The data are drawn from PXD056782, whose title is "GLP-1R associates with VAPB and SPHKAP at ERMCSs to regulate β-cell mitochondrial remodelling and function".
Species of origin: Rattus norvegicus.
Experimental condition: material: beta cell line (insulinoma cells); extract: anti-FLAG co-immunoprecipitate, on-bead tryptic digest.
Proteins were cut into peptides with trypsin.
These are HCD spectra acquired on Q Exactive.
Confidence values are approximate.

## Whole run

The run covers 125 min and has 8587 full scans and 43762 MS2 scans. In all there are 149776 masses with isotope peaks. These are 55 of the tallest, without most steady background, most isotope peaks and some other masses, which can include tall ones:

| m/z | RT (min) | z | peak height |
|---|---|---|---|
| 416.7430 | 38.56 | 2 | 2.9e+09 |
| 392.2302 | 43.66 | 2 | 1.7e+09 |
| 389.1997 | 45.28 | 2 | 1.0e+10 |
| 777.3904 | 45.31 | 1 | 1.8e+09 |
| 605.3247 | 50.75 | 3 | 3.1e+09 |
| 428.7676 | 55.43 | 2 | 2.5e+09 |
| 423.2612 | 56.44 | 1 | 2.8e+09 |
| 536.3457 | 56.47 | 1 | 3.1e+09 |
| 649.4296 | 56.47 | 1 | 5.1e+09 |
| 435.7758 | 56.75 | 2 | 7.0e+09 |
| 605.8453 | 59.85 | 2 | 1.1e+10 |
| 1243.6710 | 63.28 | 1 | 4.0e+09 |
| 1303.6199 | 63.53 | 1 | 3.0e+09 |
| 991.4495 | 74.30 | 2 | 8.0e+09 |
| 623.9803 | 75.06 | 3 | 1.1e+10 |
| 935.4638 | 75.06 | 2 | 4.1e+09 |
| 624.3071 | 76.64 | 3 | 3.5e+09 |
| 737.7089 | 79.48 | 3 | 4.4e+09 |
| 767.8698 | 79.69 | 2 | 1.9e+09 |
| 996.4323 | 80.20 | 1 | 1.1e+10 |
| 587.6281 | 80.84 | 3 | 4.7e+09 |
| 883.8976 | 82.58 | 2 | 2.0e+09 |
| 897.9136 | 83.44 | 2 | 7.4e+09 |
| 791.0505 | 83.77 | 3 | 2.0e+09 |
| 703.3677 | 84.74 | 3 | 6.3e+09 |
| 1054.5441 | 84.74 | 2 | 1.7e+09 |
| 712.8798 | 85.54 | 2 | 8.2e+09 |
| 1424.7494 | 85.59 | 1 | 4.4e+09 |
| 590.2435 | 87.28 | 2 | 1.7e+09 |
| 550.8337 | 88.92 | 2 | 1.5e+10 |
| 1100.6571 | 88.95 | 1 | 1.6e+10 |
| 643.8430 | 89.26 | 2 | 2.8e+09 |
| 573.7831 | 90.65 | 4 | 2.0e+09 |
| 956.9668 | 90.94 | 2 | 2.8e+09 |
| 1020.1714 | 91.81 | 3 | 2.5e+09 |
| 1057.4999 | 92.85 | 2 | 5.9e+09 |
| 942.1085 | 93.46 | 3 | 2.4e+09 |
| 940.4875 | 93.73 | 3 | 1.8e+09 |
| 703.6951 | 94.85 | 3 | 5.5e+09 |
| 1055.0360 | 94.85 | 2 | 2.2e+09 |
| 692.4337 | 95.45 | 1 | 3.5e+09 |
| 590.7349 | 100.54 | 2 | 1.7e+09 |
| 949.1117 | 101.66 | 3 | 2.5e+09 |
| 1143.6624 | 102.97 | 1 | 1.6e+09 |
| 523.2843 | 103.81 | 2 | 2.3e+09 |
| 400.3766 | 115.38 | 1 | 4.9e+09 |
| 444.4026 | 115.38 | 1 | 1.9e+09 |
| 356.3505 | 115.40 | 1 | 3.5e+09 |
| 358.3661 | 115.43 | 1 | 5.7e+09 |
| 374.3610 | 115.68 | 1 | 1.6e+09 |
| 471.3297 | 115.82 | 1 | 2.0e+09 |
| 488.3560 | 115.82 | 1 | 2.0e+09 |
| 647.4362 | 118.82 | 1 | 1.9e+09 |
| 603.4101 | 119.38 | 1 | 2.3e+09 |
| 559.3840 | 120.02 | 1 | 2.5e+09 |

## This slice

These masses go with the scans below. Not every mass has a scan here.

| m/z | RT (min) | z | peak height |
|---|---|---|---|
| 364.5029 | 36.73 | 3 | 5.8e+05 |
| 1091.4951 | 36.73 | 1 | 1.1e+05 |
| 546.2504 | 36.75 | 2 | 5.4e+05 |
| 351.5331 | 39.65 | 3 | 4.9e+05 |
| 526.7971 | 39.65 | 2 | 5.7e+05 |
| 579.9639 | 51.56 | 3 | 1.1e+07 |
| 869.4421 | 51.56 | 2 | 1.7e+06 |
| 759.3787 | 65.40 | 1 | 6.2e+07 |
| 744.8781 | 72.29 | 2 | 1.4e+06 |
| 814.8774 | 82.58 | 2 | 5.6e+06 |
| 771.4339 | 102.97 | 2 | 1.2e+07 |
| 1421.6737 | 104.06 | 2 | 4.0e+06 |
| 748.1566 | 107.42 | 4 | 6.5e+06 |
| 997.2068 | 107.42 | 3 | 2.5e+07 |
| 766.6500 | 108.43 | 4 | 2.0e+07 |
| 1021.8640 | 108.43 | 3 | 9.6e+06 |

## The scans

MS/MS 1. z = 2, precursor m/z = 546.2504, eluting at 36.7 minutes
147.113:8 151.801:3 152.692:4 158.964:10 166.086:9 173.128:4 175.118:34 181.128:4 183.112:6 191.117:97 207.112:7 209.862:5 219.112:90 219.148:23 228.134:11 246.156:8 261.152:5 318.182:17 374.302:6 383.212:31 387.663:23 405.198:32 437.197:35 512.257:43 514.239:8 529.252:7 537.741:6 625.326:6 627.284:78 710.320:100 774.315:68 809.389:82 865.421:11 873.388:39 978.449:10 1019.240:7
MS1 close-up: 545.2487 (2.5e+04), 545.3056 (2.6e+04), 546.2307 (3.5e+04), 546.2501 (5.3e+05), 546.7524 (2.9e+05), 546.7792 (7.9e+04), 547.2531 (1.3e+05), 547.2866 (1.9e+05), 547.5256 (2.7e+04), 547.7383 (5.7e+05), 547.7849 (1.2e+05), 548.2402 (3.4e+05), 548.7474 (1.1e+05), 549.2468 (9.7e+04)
Assigned peaks: 175.12 [y1], 246.16 [y2], 383.21 [y3], 512.26 [y4], 627.28 [y5], 774.32 [y6], 387.66 [y6^2+], 873.39 [y7], 437.20 [y7^2+], 219.11 [b2], 318.18 [b3], 710.32 [y6-CH4SO], 809.39 [y7-CH4SO], 405.20 [y7-CH4SO^2+], 191.12 [a2], 537.74 [precursor-NH3^2+]
Sequences that fit:
1. AFVM[+15.9949]DEHAR (high)

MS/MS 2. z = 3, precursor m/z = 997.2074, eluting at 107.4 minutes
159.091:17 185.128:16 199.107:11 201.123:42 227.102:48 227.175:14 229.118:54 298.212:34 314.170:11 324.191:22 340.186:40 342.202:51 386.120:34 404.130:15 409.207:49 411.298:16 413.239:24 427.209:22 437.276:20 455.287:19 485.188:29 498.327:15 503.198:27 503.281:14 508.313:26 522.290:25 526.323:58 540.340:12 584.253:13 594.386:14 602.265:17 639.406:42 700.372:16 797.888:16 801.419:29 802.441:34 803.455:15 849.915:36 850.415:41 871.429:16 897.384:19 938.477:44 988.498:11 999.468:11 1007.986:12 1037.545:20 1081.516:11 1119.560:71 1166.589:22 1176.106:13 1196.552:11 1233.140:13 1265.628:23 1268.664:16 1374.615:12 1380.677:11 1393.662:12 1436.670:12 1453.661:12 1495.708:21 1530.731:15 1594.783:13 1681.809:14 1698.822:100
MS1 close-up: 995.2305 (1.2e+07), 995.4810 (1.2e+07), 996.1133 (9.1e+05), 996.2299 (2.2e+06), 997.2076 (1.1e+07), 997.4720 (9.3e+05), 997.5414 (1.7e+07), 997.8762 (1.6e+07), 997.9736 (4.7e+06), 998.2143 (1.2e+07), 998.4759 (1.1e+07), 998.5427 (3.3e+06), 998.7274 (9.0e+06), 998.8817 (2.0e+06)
Assigned peaks: 503.28 [y4], 802.44 [y6], 1393.66 [y11], 1530.73 [y12], 1698.82 [y14], 849.92 [y14^2+], 1119.56 [y19^2+], 1176.11 [y20^2+], 229.12 [b2], 342.20 [b3], 455.29 [b4], 526.32 [b5], 639.41 [b6], 1681.81 [y14-NH3], 324.19 [b3-H2O], 437.28 [b4-H2O], 508.31 [b5-H2O], 201.12 [a2], 498.33 [a5], 185.13 [int(LA)], 199.11 [int(PE-CO)], 227.10 [int(PE)], 227.18 [int(LL)], 298.21 [int(LLA)], 340.19 [int(LPE)], 411.30 [int(LLAL)], 159.09 [imm W], 850.42 [y14^2+ isotope]
Sequences that fit:
1. EVLLALLPELSIPAHQNYADWLQEVK (high)

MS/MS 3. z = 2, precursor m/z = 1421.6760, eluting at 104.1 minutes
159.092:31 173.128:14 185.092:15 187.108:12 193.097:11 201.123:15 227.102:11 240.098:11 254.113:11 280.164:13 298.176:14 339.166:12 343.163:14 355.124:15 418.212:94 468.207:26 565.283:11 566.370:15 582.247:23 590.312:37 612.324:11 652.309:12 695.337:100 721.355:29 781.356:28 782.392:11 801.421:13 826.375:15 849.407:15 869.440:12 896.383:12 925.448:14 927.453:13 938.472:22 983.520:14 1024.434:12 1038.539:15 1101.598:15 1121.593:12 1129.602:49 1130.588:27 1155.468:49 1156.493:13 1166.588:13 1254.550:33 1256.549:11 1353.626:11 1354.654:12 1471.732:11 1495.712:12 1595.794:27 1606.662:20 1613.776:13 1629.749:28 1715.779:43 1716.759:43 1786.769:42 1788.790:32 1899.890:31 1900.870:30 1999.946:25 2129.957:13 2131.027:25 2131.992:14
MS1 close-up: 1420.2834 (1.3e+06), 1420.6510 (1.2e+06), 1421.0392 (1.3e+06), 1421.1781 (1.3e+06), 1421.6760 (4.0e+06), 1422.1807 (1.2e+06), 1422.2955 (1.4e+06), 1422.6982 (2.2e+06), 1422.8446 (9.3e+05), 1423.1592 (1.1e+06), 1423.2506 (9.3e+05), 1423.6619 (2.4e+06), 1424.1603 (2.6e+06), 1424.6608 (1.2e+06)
Assigned peaks: 418.21 [y4], 565.28 [y5], 652.31 [y6], 781.36 [y7], 896.38 [y8], 1024.43 [y9], 1155.47 [y10], 1254.55 [y11], 1353.63 [y12], 1715.78 [y16], 1786.77 [y17], 1899.89 [y18], 2129.96 [y20], 240.10 [b2-H2O], 355.12 [b3-H2O], 468.21 [b4-H2O], 582.25 [b5-H2O], 695.34 [b6-H2O], 826.38 [b7-H2O], 925.45 [b8-H2O], 1038.54 [b9-H2O], 1471.73 [b14-H2O], 173.13 [int(TV-CO)], 201.12 [int(TV)], 343.16 [int(DLN)]
Sequences that fit:
1. Q[+0.9840]QDLNIMVLASSSTVVMQDESFPACK (low)
2. QQDLNIMVLASSSTVVMQDESFPACK via the M+1 peak (very low)
3. QQDLN[+0.9840]IMVLASSSTVVMQDESFPACK (very low)

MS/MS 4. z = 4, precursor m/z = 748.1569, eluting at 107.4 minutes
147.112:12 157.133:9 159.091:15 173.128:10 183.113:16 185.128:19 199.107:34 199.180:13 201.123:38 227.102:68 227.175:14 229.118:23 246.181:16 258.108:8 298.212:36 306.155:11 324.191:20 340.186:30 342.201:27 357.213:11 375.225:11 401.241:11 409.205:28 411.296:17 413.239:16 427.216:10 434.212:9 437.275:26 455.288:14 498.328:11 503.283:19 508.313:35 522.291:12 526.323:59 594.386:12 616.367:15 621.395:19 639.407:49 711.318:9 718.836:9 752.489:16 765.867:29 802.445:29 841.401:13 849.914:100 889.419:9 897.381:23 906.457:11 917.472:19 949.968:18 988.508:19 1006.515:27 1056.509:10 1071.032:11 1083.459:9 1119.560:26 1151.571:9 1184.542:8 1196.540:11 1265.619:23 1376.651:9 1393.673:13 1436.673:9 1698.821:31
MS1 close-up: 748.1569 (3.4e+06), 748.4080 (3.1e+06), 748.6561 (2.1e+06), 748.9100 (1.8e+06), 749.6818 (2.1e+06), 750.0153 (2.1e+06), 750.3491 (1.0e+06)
Same neutral mass as scan 2, at another charge and at about the same time. Recurring here: scan 2's b5, b6, y4, y6, y11, y14, y14^2+ and y19^2+.
Assigned peaks: 147.11 [y1], 246.18 [y2], 375.23 [y3], 503.28 [y4], 616.37 [y5], 802.45 [y6], 917.47 [y7], 988.51 [y8], 1151.57 [y9], 1265.62 [y10], 1393.67 [y11], 765.87 [y12^2+], 1698.82 [y14], 849.91 [y14^2+], 906.46 [y15^2+], 949.97 [y16^2+], 1006.52 [y17^2+], 1071.03 [y18^2+], 1119.56 [y19^2+], 229.12 [b2], 342.20 [b3], 455.29 [b4], 526.32 [b5], 639.41 [b6], 752.49 [b7], 357.21 [y3-H2O], 1376.65 [y11-NH3], 841.40 [y14-NH3^2+], 324.19 [b3-H2O], 437.28 [b4-H2O], 508.31 [b5-H2O], 621.40 [b6-H2O], 201.12 [a2], 498.33 [a5], 157.13 [int(LA-CO)], 185.13 [int(LA)], 199.11 [int(PE-CO)], 199.18 [int(LL-CO)], 227.10 [int(PE)], 227.18 [int(LL)], 258.11 [int(QE)], 298.21 [int(LLA)], 306.16 [int(PAH)], 340.19 [int(LPE)], 411.30 [int(LLAL)], 427.22 [int(PELS)], 434.21 [int(PAHQ)], 711.32 [int(PAHQNY)], 159.09 [imm W]
Sequences that fit:
1. EVLLALLPELSIPAHQNYADWLQEVK (high)

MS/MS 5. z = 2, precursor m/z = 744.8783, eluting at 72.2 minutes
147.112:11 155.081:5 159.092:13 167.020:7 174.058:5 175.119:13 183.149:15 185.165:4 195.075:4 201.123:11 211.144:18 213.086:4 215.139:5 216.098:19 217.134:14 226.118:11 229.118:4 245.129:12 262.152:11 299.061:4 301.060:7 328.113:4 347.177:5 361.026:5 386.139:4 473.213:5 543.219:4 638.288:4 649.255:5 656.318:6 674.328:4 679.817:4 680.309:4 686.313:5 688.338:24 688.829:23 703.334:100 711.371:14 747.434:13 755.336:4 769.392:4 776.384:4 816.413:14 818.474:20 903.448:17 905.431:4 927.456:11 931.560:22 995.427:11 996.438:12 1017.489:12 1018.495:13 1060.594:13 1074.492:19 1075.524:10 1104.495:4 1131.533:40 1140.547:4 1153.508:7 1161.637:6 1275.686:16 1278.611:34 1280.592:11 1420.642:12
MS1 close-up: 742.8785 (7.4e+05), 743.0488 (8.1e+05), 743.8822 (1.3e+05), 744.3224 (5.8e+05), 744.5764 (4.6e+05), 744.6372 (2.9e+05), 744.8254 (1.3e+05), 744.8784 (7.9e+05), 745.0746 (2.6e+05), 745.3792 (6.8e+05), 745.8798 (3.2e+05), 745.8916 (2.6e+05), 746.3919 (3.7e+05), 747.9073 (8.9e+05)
Assigned peaks: 175.12 [y1], 262.15 [y2], 703.33 [y7], 816.41 [y8], 903.45 [y9], 1017.49 [y10], 1131.53 [y12], 1278.61 [y13], 688.34 [y14^2+], 211.14 [b2], 245.13 [y2-NH3], 686.31 [y7-NH3], 679.82 [y14-NH3^2+], 769.39 [b8-NH3], 183.15 [a2], 155.08 [int(PG)], 201.12 [int(SL)], 216.10 [int(GAS)], 226.12 [int(PGA)], 473.21 [int(PFGGN)], 1018.50 [y10 isotope]
Sequences that fit:
1. LPFGGNSLPGASESR (high)

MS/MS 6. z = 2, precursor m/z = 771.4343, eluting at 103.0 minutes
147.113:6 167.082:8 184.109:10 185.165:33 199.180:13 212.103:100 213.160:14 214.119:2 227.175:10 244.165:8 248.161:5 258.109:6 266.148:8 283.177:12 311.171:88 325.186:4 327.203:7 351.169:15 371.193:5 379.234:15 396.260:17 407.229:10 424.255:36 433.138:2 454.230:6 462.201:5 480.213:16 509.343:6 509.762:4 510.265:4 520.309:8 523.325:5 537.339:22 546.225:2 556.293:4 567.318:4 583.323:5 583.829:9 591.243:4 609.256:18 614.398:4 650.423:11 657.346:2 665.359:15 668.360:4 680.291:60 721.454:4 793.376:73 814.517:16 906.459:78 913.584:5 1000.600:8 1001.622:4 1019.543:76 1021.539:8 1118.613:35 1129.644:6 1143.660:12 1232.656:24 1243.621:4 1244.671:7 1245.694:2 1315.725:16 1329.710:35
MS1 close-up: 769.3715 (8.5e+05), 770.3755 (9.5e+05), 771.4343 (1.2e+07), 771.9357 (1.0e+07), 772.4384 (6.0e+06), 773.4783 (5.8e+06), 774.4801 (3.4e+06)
Assigned peaks: 147.11 [y1], 248.16 [y2], 351.17 [y3], 480.21 [y4], 609.26 [y5], 680.29 [y6], 793.38 [y7], 906.46 [y8], 1019.54 [y9], 1118.61 [y10], 1232.66 [y11], 1329.71 [y12], 665.36 [y12^2+], 213.16 [b2], 424.26 [b4], 523.33 [b5], 462.20 [y4-H2O], 591.24 [y5-H2O], 407.23 [b4-NH3], 185.17 [a2], 396.26 [a4], 184.11 [int(PN-CO)], 199.18 [int(LL-CO)], 212.10 [int(PN)], 214.12 [int(NV)], 227.18 [int(LL)], 311.17 [int(PNV)], 325.19 [int(LPN)], 327.20 [int(NVL)], 433.14 [int(AEEC)], 537.34 [int(PNVLL)], 650.42 [int(PNVLLI)]
Sequences that fit:
1. VLPNVLLIAEECTK (high)

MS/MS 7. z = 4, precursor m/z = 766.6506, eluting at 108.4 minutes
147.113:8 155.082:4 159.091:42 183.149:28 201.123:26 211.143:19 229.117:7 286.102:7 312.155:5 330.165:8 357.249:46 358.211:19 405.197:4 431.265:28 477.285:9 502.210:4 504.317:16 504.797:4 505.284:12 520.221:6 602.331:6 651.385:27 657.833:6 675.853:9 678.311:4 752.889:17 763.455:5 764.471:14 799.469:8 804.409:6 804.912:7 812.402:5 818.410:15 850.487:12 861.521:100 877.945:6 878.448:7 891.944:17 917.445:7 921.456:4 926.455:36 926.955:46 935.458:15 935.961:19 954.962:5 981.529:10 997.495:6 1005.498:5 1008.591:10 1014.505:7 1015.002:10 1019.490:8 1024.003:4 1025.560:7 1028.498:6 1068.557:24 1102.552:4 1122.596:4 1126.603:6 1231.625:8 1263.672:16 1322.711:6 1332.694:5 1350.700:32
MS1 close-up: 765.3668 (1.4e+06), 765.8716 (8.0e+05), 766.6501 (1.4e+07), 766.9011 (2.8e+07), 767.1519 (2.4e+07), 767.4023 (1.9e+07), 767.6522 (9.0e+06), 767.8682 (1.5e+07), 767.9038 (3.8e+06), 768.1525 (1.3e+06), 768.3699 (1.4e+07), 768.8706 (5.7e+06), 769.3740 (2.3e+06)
Assigned peaks: 147.11 [y1], 357.25 [y3], 504.32 [y4], 651.39 [y5], 764.47 [y6], 861.52 [y7], 431.27 [y7^2+], 1008.59 [y8], 504.80 [y8^2+], 229.12 [b2], 330.17 [b3], 799.47 [b7], 1025.56 [b9], 1126.60 [b10], 1263.67 [b11], 1350.70 [b12], 675.85 [b12^2+], 752.89 [b14^2+], 818.41 [b15^2+], 891.94 [b16^2+], 935.46 [b17^2+], 1028.50 [b18^2+], 312.16 [b3-H2O], 1332.69 [b12-H2O], 926.46 [b17-H2O^2+], 1019.49 [b18-H2O^2+], 201.12 [a2], 1322.71 [a12], 155.08 [int(PG)], 183.15 [int(PI-CO)], 211.14 [int(PI)], 358.21 [int(FPI)], 520.22 [int(PGMFS)], 602.33 [int(PIFFP)], 159.09 [imm W], 926.96 [b17-H2O^2+ isotope], 935.96 [b17^2+ isotope]
Sequences that fit:
1. DITLSIRPETHSPGMFSWFPIFFPIK (high)

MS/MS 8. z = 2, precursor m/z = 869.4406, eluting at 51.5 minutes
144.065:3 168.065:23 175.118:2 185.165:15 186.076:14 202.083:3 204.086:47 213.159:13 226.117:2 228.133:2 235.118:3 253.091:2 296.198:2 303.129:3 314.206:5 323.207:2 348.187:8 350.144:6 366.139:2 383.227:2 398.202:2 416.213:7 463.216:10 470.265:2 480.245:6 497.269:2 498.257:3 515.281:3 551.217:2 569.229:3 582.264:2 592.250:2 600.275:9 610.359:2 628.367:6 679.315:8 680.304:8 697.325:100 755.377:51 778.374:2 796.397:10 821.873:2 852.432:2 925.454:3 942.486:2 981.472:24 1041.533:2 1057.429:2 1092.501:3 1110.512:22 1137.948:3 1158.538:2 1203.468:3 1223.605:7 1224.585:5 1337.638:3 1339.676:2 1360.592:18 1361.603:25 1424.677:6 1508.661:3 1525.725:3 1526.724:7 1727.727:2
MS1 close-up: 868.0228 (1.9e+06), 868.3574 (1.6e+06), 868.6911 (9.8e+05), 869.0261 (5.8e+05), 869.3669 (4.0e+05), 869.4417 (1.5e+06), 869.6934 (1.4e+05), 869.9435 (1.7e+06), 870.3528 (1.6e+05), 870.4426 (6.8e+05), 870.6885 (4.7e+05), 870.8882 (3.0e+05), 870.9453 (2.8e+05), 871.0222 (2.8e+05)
Assigned peaks: 348.19 [y3], 463.22 [y4], 600.28 [y5], 697.33 [y6], 796.40 [y7], 981.47 [y9], 1110.51 [y10], 1223.61 [y11], 1337.64 [y12], 1424.68 [y13], 1525.73 [y14], 213.16 [b2], 314.21 [b3], 515.28 [b5], 628.37 [b6], 942.49 [b9], 582.26 [y5-H2O], 679.32 [y6-H2O], 680.30 [y6-NH3], 778.37 [y7-H2O], 1092.50 [y10-H2O], 296.20 [b3-H2O], 383.23 [b4-H2O], 497.27 [b5-H2O], 498.26 [b5-NH3], 610.36 [b6-H2O], 925.45 [b9-NH3], 185.17 [a2], 202.08 [int(SN)], 228.13 [int(NL)], 235.12 [int(PH)], 253.09 [int(HD)], 303.13 [int(TSN)], 350.14 [int(PHD)], 416.21 [int(LTSN)], 551.22 [int(PHDSN)]
Sequences that fit:
1. VLTSNLEGQVPHDSNK (high)

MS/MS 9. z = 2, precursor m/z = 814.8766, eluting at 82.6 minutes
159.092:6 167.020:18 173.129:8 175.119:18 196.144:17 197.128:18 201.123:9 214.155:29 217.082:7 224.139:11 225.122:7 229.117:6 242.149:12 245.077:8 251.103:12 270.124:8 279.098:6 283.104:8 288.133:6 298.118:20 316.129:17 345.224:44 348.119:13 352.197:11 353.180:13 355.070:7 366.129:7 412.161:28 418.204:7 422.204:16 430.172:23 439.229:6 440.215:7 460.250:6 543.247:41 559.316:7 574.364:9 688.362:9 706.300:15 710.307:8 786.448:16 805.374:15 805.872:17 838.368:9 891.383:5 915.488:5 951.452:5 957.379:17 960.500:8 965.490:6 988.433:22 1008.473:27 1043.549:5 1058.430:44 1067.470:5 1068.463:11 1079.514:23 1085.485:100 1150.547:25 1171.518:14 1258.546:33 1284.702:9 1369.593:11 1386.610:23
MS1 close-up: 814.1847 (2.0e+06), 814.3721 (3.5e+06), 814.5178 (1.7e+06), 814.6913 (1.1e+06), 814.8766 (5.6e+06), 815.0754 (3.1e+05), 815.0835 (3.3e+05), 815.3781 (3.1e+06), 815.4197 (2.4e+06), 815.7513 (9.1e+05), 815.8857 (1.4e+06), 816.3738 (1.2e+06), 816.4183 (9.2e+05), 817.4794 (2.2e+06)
Assigned peaks: 175.12 [y1], 418.20 [y4], 710.31 [y6], 838.37 [y7], 951.45 [y8], 1008.47 [y9], 1079.51 [y10], 1150.55 [y11], 279.10 [b2], 366.13 [b3], 348.12 [b3-H2O], 251.10 [a2], 805.87 [precursor-H2O^2+]
Sequences that fit:
1. DYSIAAGLQYEGGER (fairly high)

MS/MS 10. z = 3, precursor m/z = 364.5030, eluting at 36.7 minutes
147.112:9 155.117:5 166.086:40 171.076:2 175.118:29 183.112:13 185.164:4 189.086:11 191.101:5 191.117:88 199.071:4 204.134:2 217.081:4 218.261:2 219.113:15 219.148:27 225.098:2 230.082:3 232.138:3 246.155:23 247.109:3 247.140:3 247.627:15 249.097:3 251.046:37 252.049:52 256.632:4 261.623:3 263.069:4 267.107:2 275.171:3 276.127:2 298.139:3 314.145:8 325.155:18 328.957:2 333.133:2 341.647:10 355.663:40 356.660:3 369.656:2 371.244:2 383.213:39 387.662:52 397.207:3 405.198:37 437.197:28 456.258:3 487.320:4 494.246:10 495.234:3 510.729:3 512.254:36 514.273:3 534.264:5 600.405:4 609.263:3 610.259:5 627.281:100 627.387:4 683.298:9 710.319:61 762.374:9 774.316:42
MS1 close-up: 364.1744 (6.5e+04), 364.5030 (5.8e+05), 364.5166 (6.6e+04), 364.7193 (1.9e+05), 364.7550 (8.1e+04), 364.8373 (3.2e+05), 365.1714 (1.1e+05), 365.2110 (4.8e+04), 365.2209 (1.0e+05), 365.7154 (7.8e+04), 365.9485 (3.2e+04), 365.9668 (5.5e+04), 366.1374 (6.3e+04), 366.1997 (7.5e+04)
The same neutral mass as scan 1, at another charge and at about the same time. Shared peaks include that scan's y1, y2, y3, y4, y5, y6, y6^2+ and y7^2+.
Assigned peaks: 175.12 [y1], 246.16 [y2], 383.21 [y3], 512.25 [y4], 256.63 [y4^2+], 627.28 [y5], 314.15 [y5^2+], 774.32 [y6], 387.66 [y6^2+], 437.20 [y7^2+], 510.73 [y8^2+], 219.11 [b2], 494.25 [y4-H2O], 495.23 [y4-NH3], 247.63 [y4-H2O^2+], 610.26 [y5-NH3], 710.32 [y6-CH4SO], 355.66 [y6-CH4SO^2+], 405.20 [y7-CH4SO^2+], 191.12 [a2], 247.11 [int(VM[+15.9949])], 249.10 [int(EH-H2O)], 263.07 [int(M[+15.9949]D)], 267.11 [int(EH)]
Sequences that fit:
1. AFVM[+15.9949]DEHAR (high)

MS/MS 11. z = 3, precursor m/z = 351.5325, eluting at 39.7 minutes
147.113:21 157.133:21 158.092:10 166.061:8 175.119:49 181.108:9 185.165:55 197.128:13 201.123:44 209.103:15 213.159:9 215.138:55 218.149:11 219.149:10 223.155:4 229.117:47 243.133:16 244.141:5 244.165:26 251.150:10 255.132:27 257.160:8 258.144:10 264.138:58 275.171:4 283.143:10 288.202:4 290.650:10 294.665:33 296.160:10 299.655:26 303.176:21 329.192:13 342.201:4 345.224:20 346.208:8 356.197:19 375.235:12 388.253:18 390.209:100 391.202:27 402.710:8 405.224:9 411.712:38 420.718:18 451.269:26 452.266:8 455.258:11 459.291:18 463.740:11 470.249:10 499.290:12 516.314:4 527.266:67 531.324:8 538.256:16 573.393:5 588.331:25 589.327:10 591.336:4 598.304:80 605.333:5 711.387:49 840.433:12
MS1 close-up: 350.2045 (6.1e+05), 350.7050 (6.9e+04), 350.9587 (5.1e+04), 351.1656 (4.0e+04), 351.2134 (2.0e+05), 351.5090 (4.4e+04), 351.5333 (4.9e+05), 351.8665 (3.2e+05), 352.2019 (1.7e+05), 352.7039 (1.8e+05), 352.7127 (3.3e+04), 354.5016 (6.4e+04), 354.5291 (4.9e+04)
Assigned peaks: 175.12 [y1], 303.18 [y3], 390.21 [y4], 527.27 [y5], 264.14 [y5^2+], 598.30 [y6], 299.66 [y6^2+], 711.39 [y7], 356.20 [y7^2+], 840.43 [y8], 420.72 [y8^2+], 470.25 [y9^2+], 213.16 [b2], 342.20 [b3], 158.09 [y1-NH3], 255.13 [y5-H2O^2+], 290.65 [y6-H2O^2+], 411.71 [y8-H2O^2+], 185.17 [a2], 181.11 [int(AH-CO)], 201.12 [int(VE-CO)], 209.10 [int(AH)], 215.14 [int(EL-CO)], 229.12 [int(VE)], 243.13 [int(EL)]
Sequences that fit:
1. IVELAHSGAR (high)

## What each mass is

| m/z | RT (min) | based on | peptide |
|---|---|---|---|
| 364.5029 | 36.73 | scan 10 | AFVM[+15.9949]DEHAR |
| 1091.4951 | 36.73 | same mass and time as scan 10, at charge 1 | AFVM[+15.9949]DEHAR |
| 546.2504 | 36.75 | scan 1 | AFVM[+15.9949]DEHAR |
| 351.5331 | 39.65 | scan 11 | IVELAHSGAR |
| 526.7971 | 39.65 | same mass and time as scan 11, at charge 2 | IVELAHSGAR |
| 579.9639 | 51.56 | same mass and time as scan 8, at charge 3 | VLTSNLEGQVPHDSNK |
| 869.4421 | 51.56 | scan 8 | VLTSNLEGQVPHDSNK |
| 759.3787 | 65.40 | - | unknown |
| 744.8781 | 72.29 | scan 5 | LPFGGNSLPGASESR |
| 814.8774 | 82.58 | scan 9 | DYSIAAGLQYEGGER |
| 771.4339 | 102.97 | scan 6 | VLPNVLLIAEECTK |
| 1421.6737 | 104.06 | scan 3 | Q[+0.9840]QDLNIMVLASSSTVVMQDESFPACK (uncertain) |
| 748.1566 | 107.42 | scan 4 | EVLLALLPELSIPAHQNYADWLQEVK |
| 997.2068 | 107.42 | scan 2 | EVLLALLPELSIPAHQNYADWLQEVK |
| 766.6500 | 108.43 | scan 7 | DITLSIRPETHSPGMFSWFPIFFPIK |
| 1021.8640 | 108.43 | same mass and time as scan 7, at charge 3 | DITLSIRPETHSPGMFSWFPIFFPIK |